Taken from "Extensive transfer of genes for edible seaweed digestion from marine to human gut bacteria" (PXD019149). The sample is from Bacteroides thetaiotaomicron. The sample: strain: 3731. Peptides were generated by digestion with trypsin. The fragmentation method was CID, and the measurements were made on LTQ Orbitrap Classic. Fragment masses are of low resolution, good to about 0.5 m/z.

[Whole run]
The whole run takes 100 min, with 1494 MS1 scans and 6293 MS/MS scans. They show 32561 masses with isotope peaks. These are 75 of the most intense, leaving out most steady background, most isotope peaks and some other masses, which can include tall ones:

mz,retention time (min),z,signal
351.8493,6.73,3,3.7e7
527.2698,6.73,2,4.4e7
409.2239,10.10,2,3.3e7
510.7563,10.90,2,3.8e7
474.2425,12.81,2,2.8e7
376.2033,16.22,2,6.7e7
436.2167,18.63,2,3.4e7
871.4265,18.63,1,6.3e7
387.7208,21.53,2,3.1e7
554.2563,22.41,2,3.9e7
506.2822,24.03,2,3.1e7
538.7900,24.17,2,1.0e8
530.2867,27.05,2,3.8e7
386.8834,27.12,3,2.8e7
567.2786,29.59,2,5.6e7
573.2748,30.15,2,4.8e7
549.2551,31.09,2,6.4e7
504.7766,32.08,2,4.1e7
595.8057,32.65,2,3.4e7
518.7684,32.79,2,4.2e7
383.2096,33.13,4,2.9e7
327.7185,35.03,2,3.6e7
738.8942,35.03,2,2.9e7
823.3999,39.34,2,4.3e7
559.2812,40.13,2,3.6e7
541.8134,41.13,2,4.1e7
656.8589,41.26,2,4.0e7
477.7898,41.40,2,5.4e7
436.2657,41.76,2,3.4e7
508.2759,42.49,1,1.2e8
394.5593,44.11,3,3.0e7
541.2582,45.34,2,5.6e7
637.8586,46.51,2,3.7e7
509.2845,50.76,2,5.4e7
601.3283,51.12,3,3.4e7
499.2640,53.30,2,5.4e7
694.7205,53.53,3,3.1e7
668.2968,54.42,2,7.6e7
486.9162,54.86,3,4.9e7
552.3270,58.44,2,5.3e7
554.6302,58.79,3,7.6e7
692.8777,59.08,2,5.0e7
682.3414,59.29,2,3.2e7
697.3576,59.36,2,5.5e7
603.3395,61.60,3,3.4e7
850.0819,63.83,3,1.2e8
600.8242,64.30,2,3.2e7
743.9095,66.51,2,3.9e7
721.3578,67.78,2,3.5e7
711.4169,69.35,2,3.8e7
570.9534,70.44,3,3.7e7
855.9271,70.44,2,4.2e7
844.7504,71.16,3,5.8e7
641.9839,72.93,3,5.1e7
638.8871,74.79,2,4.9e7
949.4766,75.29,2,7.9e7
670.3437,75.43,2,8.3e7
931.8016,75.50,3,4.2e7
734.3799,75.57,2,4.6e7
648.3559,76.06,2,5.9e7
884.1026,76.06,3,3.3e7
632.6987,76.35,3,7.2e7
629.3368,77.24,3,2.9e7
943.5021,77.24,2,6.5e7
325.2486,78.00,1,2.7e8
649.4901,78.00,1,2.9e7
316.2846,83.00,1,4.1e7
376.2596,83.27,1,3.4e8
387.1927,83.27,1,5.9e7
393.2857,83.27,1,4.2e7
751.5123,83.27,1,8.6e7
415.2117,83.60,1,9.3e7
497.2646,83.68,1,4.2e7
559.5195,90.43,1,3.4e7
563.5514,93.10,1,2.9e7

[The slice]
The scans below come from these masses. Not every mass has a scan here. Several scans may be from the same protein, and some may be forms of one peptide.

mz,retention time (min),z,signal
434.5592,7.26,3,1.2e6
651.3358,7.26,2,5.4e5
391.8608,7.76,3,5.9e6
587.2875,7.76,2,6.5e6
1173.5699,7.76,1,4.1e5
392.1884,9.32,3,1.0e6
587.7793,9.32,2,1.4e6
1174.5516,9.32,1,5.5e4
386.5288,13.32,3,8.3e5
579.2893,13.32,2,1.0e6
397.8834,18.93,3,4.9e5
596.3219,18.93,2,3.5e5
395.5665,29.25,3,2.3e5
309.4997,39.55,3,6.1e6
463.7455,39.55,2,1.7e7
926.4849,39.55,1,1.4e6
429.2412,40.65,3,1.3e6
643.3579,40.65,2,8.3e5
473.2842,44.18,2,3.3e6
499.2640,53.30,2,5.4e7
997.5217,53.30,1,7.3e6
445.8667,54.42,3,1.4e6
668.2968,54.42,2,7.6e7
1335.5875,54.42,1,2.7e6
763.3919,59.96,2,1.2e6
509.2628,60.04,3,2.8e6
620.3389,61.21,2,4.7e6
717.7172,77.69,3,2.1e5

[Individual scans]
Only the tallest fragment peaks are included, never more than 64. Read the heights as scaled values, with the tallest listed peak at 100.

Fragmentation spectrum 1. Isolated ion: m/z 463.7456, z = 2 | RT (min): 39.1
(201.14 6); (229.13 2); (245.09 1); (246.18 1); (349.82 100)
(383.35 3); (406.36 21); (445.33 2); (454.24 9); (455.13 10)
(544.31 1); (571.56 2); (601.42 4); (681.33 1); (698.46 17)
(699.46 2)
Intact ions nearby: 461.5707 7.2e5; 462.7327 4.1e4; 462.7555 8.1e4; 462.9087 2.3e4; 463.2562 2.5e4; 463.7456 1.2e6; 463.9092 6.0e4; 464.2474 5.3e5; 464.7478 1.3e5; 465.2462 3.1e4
Match: DLPFAHAR 99%
Ion assignments: 349.82 -> y6²⁺ | 406.36 -> y7²⁺ | 698.46 -> y6 | 454.24 -> y4 | 201.14 -> a2 | 601.42 -> y5 | 383.35 -> y3 | 699.46 -> y6+i | 544.31 -> b5 | 246.18 -> y2

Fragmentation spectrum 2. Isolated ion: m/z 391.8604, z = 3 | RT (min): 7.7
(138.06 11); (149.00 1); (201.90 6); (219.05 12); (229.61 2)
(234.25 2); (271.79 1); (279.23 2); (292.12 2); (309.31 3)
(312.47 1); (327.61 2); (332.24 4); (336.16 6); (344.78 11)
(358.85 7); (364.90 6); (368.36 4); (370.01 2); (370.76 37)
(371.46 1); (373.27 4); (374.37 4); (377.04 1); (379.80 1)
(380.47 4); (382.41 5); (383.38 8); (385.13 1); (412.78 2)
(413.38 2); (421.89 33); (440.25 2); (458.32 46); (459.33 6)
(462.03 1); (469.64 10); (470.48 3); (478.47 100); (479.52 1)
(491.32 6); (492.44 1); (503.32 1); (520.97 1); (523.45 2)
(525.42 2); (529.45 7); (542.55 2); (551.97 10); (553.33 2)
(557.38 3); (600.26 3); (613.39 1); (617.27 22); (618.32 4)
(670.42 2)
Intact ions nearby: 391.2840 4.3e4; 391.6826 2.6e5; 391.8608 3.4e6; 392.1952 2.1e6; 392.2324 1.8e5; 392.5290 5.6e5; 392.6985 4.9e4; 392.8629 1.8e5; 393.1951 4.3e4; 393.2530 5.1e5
Match: AM(ox)IGNNVSHSK 99%
Ion assignments: 478.47 -> y9²⁺ | 458.32 -> y4 | 421.89 -> y8²⁺ | 617.27 -> b6 | 219.05 -> b2 | 469.64 -> y9-H2O²⁺ or y9-NH3²⁺ | 551.97 -> y10²⁺ | 358.85 -> b7²⁺ | 459.33 -> y4+i | 336.16 -> y6²⁺ | 332.24 -> b3 | 618.32 -> b6+i | 309.31 -> b6²⁺ | 557.38 -> y5 | 440.25 -> y4-H2O

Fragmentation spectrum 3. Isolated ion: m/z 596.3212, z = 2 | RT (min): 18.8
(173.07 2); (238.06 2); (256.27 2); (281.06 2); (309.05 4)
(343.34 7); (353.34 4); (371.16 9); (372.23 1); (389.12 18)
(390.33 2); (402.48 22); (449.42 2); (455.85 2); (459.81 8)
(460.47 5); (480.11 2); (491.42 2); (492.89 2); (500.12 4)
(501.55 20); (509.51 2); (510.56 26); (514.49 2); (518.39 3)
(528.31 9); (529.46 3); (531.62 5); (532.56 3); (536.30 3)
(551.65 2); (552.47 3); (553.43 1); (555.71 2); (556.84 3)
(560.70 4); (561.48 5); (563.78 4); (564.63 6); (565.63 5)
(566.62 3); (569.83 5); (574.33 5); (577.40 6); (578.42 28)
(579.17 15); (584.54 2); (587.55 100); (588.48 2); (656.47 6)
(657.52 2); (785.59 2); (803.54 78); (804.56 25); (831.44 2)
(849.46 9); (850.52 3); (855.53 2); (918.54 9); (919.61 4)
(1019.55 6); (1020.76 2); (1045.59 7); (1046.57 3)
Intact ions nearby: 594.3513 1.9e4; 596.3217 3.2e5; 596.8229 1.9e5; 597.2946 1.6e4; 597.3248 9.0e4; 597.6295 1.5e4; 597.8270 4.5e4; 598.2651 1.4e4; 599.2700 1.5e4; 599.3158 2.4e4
Match: ATTN(deam)FKGQPVK 99%
Ion assignments: 587.55 -> prec-H2O²⁺ | 803.54 -> y7 | 510.56 -> y9²⁺ | 804.56 -> y7+i | 402.48 -> y7²⁺ | 501.55 -> y9-H2O²⁺ | 389.12 -> b4 | 371.16 -> b4-H2O | 528.31 -> y5 | 849.46 -> b8 | 918.54 -> y8 | 459.81 -> y8²⁺ | 1045.59 -> b10 | 343.34 -> y3 | 656.47 -> y6 | 1019.55 -> y9 | 919.61 -> y8+i | 1046.57 -> b10+i | 536.30 -> b5 | 529.46 -> y5+i | 518.39 -> b5-H2O | 850.52 -> b8+i | 256.27 -> b3-H2O | 831.44 -> b8-H2O | 657.52 -> y6+i

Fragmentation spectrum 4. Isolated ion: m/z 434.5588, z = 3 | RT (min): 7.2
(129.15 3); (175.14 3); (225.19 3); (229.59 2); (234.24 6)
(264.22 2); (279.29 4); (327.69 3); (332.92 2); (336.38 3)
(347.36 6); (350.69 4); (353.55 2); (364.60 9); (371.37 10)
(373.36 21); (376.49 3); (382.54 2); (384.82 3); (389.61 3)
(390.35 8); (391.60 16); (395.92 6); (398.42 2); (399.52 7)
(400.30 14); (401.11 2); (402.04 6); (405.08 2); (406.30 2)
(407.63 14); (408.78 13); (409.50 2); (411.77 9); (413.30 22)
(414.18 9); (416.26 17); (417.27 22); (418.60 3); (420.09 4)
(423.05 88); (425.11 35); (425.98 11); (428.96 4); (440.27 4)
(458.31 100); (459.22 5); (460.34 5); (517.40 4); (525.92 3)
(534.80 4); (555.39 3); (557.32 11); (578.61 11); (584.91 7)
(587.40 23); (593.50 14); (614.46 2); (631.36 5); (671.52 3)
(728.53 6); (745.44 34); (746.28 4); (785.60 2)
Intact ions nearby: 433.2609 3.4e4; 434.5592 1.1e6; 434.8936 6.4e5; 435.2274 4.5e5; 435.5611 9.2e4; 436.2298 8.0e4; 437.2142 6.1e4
Compared with scan 2, this peptide measures about 128.10 Da heavier. Recurring here: that scan's y4, y5 and y6²⁺. Moved by the same mass, divided by the ion's charge: that scan's b2 to 347.36 (b3 here), b6 to 745.44 (b7 here), b6²⁺ to 373.36 (b7²⁺ here), b7²⁺ to 423.05 (b8²⁺ here).
Match: KAM(ox)IGNNVSHSK 99%
Ion assignments: 458.31 -> y4 | 423.05 -> b8²⁺ | 745.44 -> b7 | 587.40 -> y11²⁺ | 373.36 -> b7²⁺ | 557.32 -> y5 | 578.61 -> b11²⁺ or y11-H2O²⁺ | 371.37 -> y3 | 347.36 -> b3 | 234.24 -> y2 | 459.22 -> y4+i | 631.36 -> b6 | 440.27 -> y4-H2O | 517.40 -> b5 | 746.28 -> b7+i | 336.38 -> y6²⁺ | 671.52 -> y6 | 785.60 -> y7

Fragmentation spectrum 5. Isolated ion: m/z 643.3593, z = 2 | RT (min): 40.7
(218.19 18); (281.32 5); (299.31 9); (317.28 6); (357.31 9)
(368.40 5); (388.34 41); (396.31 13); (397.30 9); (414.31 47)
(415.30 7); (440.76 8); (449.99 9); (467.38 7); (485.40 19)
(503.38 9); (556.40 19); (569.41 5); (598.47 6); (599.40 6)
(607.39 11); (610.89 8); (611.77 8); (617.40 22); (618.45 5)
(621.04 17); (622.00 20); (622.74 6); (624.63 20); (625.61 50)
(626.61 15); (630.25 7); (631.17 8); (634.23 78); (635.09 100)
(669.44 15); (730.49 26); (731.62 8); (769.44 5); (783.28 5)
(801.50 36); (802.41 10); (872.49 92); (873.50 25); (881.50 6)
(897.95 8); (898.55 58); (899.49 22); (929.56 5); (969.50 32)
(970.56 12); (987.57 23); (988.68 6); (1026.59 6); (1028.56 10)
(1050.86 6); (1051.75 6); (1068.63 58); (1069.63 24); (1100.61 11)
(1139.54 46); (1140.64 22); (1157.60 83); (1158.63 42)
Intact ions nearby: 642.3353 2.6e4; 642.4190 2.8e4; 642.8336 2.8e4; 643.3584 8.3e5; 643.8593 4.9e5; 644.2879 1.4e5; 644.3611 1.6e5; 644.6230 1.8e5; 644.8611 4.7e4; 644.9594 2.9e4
Match: KGLDAALNDAVAK 99%
Ion assignments: 872.49 -> y9 | 1157.60 -> y12 | 634.23 -> prec-H2O²⁺ | 1068.63 -> b11 | 898.55 -> b9 | 414.31 -> b4 | 1139.54 -> b12 | 1158.63 -> y12+i | 388.34 -> y4 | 801.50 -> y8 | 969.50 -> b10 | 730.49 -> y7 | 873.50 -> y9+i | 1069.63 -> b11+i | 987.57 -> y10 | 617.40 -> y6 | 899.49 -> b9+i | 556.40 -> b6 | 218.19 -> y2 | 669.44 -> b7 | 396.31 -> b4-H2O | 1100.61 -> y11 | 802.41 -> y8+i | 299.31 -> b3 | 449.99 -> b9²⁺ | 503.38 -> y5 | 731.62 -> y7+i | 415.30 -> b4+i | 467.38 -> b5-H2O | 1051.75 -> b11-NH3 | 988.68 -> y10+i | 599.40 -> y6-H2O | 881.50 -> b9-NH3 | 317.28 -> y3 | 618.45 -> y6+i | 281.32 -> b3-H2O

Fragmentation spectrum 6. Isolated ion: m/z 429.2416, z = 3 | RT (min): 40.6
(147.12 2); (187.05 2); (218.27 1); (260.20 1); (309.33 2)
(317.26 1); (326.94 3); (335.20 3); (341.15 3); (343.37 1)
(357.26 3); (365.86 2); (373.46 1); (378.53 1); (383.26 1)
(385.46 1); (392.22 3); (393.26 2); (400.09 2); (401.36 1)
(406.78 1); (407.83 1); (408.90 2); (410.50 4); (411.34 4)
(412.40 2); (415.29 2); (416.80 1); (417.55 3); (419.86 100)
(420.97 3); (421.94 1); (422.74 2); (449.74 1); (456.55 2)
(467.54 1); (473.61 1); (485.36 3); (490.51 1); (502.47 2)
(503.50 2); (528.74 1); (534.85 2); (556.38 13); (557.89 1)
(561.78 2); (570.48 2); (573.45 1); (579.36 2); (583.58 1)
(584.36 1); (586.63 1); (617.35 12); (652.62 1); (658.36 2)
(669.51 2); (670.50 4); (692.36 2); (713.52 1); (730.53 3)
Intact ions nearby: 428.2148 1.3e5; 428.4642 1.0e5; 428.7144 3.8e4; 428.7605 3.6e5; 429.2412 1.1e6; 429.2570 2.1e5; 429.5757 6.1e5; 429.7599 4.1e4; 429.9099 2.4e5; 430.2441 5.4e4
Same neutral mass as scan 5, at another charge and at about the same time. Recurring here: scan 5's b6, y5, y6 and y7.
Match: KGLDAALNDAVAK 99%
Ion assignments: 556.38 -> b6 | 617.35 -> y6 | 335.20 -> b7²⁺ | 730.53 -> y7 | 503.50 -> y5 | 365.86 -> y7²⁺ | 147.12 -> y1

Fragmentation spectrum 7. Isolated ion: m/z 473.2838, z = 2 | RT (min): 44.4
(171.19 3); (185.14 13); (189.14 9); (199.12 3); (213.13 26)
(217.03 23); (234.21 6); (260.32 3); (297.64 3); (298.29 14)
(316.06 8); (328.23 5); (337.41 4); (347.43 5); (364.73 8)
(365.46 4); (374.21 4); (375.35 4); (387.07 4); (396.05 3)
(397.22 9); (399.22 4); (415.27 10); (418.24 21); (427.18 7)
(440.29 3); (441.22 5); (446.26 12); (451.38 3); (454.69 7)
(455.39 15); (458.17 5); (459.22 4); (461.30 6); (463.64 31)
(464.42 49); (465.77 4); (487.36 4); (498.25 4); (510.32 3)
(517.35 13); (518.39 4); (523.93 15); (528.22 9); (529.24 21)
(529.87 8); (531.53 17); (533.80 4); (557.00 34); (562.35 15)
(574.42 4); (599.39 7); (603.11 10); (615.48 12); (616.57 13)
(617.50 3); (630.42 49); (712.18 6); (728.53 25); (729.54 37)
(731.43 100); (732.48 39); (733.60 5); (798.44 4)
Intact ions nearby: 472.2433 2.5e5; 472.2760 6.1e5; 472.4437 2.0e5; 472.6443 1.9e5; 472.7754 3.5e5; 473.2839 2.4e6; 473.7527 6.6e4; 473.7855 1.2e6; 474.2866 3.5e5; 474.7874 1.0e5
Match: DTVVLAISK 99%
Ion assignments: 464.42 -> prec-H2O²⁺ | 630.42 -> y6 | 729.54 -> y7 | 217.03 -> b2 | 418.24 -> y4 | 298.29 -> b3-H2O | 415.27 -> b4 | 189.14 -> a2 | 528.22 -> b5 | 397.22 -> b4-H2O | 316.06 -> b3 or y6²⁺ | 599.39 -> b6 | 234.21 -> y2 | 510.32 -> b5-H2O | 199.12 -> b2-H2O

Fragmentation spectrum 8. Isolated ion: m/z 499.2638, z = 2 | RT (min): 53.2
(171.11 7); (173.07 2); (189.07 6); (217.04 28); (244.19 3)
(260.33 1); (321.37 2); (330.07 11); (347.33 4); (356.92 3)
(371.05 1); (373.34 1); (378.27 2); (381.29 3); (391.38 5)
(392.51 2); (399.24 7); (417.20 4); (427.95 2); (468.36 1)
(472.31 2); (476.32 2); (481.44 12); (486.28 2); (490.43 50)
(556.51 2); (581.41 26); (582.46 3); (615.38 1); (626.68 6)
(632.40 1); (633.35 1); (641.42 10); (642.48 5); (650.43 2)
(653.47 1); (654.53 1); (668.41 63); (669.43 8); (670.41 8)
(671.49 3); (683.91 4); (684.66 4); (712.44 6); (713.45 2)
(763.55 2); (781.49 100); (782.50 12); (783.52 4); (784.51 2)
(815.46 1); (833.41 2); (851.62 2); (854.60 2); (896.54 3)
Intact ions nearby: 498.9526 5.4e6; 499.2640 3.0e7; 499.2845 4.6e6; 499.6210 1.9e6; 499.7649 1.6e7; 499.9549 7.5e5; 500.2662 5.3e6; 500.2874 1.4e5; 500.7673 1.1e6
Match: TDLSSFSLK 99%
Ion assignments: 781.49 -> y7 | 668.41 -> y6 | 490.43 -> prec-H2O²⁺ | 217.04 -> b2 | 581.41 -> y5 | 782.50 -> y7+i | 330.07 -> b3 | 669.43 -> y6+i | 399.24 -> b4-H2O | 189.07 -> a2 | 391.38 -> y7²⁺ | 417.20 -> b4 | 347.33 -> y3 | 582.46 -> y5+i | 896.54 -> y8 | 486.28 -> b5-H2O

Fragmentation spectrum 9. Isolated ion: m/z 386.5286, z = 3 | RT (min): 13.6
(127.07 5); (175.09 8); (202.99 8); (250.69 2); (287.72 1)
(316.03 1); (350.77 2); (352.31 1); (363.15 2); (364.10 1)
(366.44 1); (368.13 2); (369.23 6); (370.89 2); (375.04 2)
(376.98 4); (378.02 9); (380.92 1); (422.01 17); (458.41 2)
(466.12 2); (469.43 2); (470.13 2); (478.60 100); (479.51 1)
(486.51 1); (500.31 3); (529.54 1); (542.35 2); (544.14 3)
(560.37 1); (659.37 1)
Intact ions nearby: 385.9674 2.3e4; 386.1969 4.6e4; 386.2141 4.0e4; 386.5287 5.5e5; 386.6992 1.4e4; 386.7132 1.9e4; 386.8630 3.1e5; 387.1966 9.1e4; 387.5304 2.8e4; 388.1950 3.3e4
Compared with scan 2, this peptide measures about 16.00 Da lighter. Shared peaks include scan 2's y8²⁺ and y9²⁺. Moved by the same mass, divided by the ion's charge: that scan's b2 to 202.99, y10²⁺ to 544.14.
Match: AMIGNNVSHSK 99%
Ion assignments: 478.60 -> y9²⁺ | 422.01 -> y8²⁺ | 175.09 -> a2 | 202.99 -> b2 | 544.14 -> y10²⁺

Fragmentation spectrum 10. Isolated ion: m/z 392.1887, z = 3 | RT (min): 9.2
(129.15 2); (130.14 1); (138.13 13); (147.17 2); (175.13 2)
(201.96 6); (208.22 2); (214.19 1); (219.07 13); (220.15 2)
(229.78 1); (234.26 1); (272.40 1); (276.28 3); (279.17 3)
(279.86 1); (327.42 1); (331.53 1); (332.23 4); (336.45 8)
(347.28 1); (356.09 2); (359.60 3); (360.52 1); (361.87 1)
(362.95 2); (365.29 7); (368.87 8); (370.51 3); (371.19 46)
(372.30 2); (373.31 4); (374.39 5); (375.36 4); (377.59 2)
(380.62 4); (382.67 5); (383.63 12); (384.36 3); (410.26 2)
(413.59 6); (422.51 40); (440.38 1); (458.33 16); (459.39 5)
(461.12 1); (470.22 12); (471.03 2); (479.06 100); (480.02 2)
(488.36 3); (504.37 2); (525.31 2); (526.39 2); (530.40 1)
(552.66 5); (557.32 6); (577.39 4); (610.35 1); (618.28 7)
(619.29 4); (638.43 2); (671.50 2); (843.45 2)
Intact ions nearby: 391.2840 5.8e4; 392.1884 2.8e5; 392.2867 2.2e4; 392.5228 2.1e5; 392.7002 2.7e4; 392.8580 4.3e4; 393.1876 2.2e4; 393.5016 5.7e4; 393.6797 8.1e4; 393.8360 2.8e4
Relative to scan 2, the neutral mass is about 0.98 Da heavier. Recurring here: that scan's b2, b3, y4 and y5.
Match: AM(ox)IGN(deam)NVSHSK 85%; or AM(ox)IGNN(deam)VSHSK 15%
Too few site-determining ions to place the modification firmly.
Ion assignments, taking the likeliest candidate: 479.06 -> y9²⁺ | 371.19 -> y3 | 422.51 -> y8²⁺ | 458.33 -> y4 | 219.07 -> b2 | 470.22 -> y9-NH3²⁺ or y9-H2O²⁺ | 618.28 -> b6 | 557.32 -> y5 | 459.39 -> y4+i | 332.23 -> b3 | 279.17 -> y5²⁺ | 129.15 -> y1-H2O | 504.37 -> b5 | 372.30 -> y3+i

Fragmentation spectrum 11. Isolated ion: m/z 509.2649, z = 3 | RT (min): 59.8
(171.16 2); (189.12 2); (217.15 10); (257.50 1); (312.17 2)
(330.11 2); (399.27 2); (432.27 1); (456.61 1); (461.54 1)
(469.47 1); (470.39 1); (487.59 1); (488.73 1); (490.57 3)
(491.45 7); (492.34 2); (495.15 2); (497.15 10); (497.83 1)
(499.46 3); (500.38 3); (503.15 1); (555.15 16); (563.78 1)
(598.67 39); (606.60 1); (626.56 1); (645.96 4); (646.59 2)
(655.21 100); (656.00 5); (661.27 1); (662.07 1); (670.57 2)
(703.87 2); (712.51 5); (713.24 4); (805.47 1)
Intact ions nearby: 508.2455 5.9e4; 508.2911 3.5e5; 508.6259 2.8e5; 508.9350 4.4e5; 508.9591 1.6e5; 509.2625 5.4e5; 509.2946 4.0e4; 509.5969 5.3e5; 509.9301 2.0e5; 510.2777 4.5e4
Against scan 8, this peptide measures about 528.26 Da heavier. The peaks in common include scan 8's b2 and b3. Moved by the same mass, divided by the ion's charge: scan 8's y7²⁺ to 655.21 (y12²⁺ here).
Match: TDLSSFSLKDLN(deam)GK 85%; or something unlisted 15%
Ion assignments: 655.21 -> y12²⁺ | 598.67 -> y11²⁺ | 555.15 -> y10²⁺ | 217.15 -> b2 | 713.24 -> y13²⁺ | 490.57 -> b9²⁺ | 330.11 -> b3

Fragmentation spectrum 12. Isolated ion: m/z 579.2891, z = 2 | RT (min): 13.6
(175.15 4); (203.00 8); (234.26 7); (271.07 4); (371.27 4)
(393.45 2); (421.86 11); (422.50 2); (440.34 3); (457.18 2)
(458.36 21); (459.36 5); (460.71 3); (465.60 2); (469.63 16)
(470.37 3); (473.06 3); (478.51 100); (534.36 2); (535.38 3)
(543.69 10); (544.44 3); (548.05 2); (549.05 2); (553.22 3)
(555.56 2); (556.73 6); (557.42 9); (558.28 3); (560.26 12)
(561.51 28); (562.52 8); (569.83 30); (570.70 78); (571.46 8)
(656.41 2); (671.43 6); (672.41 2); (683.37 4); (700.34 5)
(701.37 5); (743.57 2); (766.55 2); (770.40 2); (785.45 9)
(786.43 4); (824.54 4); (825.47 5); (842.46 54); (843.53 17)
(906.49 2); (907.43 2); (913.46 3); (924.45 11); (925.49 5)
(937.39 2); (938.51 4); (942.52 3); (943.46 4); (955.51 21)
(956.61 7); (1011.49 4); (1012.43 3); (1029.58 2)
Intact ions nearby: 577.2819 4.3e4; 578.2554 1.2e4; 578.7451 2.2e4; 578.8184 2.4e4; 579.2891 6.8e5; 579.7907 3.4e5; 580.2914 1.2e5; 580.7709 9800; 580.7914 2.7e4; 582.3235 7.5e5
The same neutral mass as scan 9, in a different charge state and at about the same time. Shared peaks include that scan's b2, y8²⁺, y9²⁺ and y10²⁺.
Match: AMIGNNVSHSK 99%
Ion assignments: 478.51 -> y9²⁺ | 570.70 -> prec-H2O²⁺ | 842.46 -> y8 | 955.51 -> y9 | 458.36 -> y4 | 843.53 -> y8+i | 421.86 -> y8²⁺ | 924.45 -> b9 | 543.69 -> y10²⁺ | 785.45 -> y7 | 557.42 -> y5 | 203.00 -> b2 | 234.26 -> y2 | 956.61 -> y9+i | 671.43 -> y6 | 700.34 -> b7 | 925.49 -> b9+i | 825.47 -> y8-NH3 | 683.37 -> b7-NH3 | 786.43 -> y7+i | 175.15 -> a2 | 938.51 -> y9-NH3 | 371.27 -> y3 | 1011.49 -> b10 | 824.54 -> y8-H2O | 558.28 -> y5+i | 1012.43 -> b10+i | 440.34 -> y4-H2O | 906.49 -> b9-H2O | 770.40 -> b8-NH3

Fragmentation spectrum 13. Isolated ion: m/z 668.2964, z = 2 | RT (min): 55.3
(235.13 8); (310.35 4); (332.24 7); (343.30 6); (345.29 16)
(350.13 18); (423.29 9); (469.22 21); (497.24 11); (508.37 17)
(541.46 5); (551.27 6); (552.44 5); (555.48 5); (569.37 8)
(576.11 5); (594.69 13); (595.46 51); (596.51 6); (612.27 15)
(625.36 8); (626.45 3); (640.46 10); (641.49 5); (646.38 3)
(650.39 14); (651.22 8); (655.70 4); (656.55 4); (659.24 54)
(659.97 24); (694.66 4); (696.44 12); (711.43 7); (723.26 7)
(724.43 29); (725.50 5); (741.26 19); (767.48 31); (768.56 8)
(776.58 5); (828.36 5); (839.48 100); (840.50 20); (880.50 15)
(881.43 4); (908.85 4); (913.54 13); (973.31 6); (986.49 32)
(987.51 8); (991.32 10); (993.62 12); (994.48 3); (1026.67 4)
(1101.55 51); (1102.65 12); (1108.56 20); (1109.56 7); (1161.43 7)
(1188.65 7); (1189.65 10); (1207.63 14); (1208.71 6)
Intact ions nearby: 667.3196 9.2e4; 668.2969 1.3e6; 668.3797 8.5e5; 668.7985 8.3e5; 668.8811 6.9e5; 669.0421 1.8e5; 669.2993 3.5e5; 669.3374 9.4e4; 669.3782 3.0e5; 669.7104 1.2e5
Match: FSDFDESYGLR 99%
Ion assignments: 839.48 -> y7 | 659.24 -> prec-H2O²⁺ | 595.46 -> y5 | 1101.55 -> y9 | 986.49 -> y8 | 724.43 -> y6 | 469.22 -> a4 | 840.50 -> y7+i | 741.26 -> b6 | 350.13 -> b3 | 508.37 -> y4 | 345.29 -> y3 | 612.27 -> b5 | 1102.65 -> y9+i | 497.24 -> b4 | 991.32 -> b8 | 987.51 -> y8+i | 235.13 -> b2 | 1188.65 -> y10 | 723.26 -> b6-H2O | 332.24 -> b3-H2O | 1161.43 -> b10 | 596.51 -> y5+i | 551.27 -> y9²⁺ | 828.36 -> b7 | 725.50 -> y6+i

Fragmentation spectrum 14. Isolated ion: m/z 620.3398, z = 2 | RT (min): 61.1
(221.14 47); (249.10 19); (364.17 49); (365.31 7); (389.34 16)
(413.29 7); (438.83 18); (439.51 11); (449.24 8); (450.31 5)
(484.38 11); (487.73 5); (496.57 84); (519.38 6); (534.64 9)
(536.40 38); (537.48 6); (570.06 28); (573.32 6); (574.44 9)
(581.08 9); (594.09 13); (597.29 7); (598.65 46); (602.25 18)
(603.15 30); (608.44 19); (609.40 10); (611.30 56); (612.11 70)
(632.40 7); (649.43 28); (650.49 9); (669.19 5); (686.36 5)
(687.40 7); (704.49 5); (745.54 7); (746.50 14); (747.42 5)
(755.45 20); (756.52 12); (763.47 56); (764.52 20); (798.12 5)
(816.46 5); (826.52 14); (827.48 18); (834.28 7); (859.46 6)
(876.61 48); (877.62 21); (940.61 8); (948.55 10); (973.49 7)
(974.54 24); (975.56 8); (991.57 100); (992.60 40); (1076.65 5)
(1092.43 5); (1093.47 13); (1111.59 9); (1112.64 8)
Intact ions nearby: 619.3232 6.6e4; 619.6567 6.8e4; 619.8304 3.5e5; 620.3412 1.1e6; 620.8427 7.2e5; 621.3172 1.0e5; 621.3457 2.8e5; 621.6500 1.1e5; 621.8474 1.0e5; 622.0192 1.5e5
Match: TFDLNLFNKK 99%
Ion assignments: 991.57 -> y8 | 496.57 -> y8²⁺ | 763.47 -> y6 | 611.30 -> prec-H2O²⁺ | 364.17 -> b3 | 876.61 -> y7 | 221.14 -> a2 | 992.60 -> y8+i | 536.40 -> y4 | 570.06 -> y9²⁺ | 649.43 -> y5 | 974.54 -> y8-NH3 | 877.62 -> y7+i | 764.52 -> y6+i | 249.10 -> b2 | 438.83 -> y7²⁺ | 389.34 -> y3 | 746.50 -> y6-NH3 | 1093.47 -> b9 | 948.55 -> b8-NH3 | 650.49 -> y5+i | 975.56 -> y8-NH3+i | 449.24 -> a4 | 687.40 -> b6-NH3 | 973.49 -> y8-H2O | 365.31 -> b3+i | 745.54 -> y6-H2O | 632.40 -> y5-NH3 | 573.32 -> b5-H2O | 537.48 -> y4+i | 519.38 -> y4-NH3 | 859.46 -> y7-NH3 | 704.49 -> b6 | 686.36 -> b6-H2O | 747.42 -> y6-NH3+i | 1076.65 -> b9-NH3

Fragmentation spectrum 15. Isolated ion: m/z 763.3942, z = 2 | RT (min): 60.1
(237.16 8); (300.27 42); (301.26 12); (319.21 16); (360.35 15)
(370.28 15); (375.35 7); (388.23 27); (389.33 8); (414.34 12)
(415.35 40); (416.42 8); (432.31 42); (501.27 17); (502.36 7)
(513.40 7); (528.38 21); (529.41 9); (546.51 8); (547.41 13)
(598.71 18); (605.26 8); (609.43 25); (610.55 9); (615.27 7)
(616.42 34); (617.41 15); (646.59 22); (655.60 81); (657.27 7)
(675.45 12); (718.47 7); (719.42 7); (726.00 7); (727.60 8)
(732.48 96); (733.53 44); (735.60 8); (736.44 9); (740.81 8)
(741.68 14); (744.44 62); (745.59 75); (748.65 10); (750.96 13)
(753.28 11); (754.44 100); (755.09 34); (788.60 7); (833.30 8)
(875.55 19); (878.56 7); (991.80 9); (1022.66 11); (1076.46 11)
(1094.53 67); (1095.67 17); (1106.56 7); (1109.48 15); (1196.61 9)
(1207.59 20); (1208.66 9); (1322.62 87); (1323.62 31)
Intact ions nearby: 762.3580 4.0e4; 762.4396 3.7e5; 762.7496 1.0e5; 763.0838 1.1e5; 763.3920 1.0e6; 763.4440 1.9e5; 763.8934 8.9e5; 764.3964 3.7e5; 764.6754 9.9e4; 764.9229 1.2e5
Against scan 8, the neutral mass is about 528.26 Da heavier. Shifted by that mass, divided by the ion's charge: scan 8's y3 to 875.55 (y8 here), y5 to 1109.48 (y10 here), y6 to 1196.61 (y11 here), y7²⁺ to 655.60 (y12²⁺ here).
Match: TDLSSFSLKDLN(deam)GK 98%
Ion assignments: 754.44 -> prec-H2O²⁺ | 1322.62 -> b12 | 655.60 -> y12²⁺ | 1094.53 -> b10 | 432.31 -> y4 | 1323.62 -> b12+i | 1207.59 -> b11 | 875.55 -> y8 | 1095.67 -> b10+i | 319.21 -> y3 | 1109.48 -> y10 | 547.41 -> y5 | 414.34 -> y4-H2O | 675.45 -> y6 | 1076.46 -> b10-H2O | 1022.66 -> y9 | 1196.61 -> y11 | 1208.66 -> b11+i | 546.51 -> y10-H2O²⁺ | 833.30 -> b8-H2O | 788.60 -> y7 | 657.27 -> y6-H2O

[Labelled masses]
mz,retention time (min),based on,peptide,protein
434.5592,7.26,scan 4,KAM(ox)IGNNVSHSK,rpmB
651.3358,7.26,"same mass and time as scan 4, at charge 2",KAM(ox)IGNNVSHSK,rpmB
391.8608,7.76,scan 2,AM(ox)IGNNVSHSK,rpmB
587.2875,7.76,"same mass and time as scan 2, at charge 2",AM(ox)IGNNVSHSK,rpmB
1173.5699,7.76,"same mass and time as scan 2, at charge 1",AM(ox)IGNNVSHSK,rpmB
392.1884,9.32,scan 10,AM(ox)IGN(deam)NVSHSK (site uncertain),rpmB
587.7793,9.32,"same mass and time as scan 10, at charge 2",AM(ox)IGN(deam)NVSHSK (site uncertain),rpmB
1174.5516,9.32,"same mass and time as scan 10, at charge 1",AM(ox)IGN(deam)NVSHSK (site uncertain),rpmB
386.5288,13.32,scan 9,AMIGNNVSHSK,rpmB
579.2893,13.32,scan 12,AMIGNNVSHSK,rpmB
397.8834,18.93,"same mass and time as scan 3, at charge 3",ATTN(deam)FKGQPVK,tpx
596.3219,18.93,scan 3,ATTN(deam)FKGQPVK,tpx
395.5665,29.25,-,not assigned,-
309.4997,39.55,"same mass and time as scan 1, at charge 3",DLPFAHAR,tpx
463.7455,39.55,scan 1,DLPFAHAR,tpx
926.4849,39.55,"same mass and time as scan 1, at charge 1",DLPFAHAR,tpx
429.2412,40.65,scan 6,KGLDAALNDAVAK,rpmB
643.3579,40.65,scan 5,KGLDAALNDAVAK,rpmB
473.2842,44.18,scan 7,DTVVLAISK,tpx
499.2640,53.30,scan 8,TDLSSFSLK,tpx
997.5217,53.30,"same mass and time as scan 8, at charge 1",TDLSSFSLK,tpx
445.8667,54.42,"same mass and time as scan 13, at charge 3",FSDFDESYGLR,tpx
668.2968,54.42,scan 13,FSDFDESYGLR,tpx
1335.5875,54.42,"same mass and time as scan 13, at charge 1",FSDFDESYGLR,tpx
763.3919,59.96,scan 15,TDLSSFSLKDLN(deam)GK,tpx
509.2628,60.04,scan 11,TDLSSFSLKDLN(deam)GK,tpx
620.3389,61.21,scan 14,TFDLNLFNKK,rpmB
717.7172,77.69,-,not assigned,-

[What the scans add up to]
- Scans 1, 3, 7, 8, 11, 13 and 15: 6 peptides of Thiol peroxidase (tpx, A0A0P0FKD8). These scans cover residues 2-12, 32-45, 76-92 and 110-120 of its 167 residues.
- Scans 2, 4, 5, 6, 9, 10, 12 and 14: 4 peptides of Large ribosomal subunit protein bL28 (rpmB, Q8A999). These scans cover residues 11-22, 28-37 and 62-74 of its 86 residues.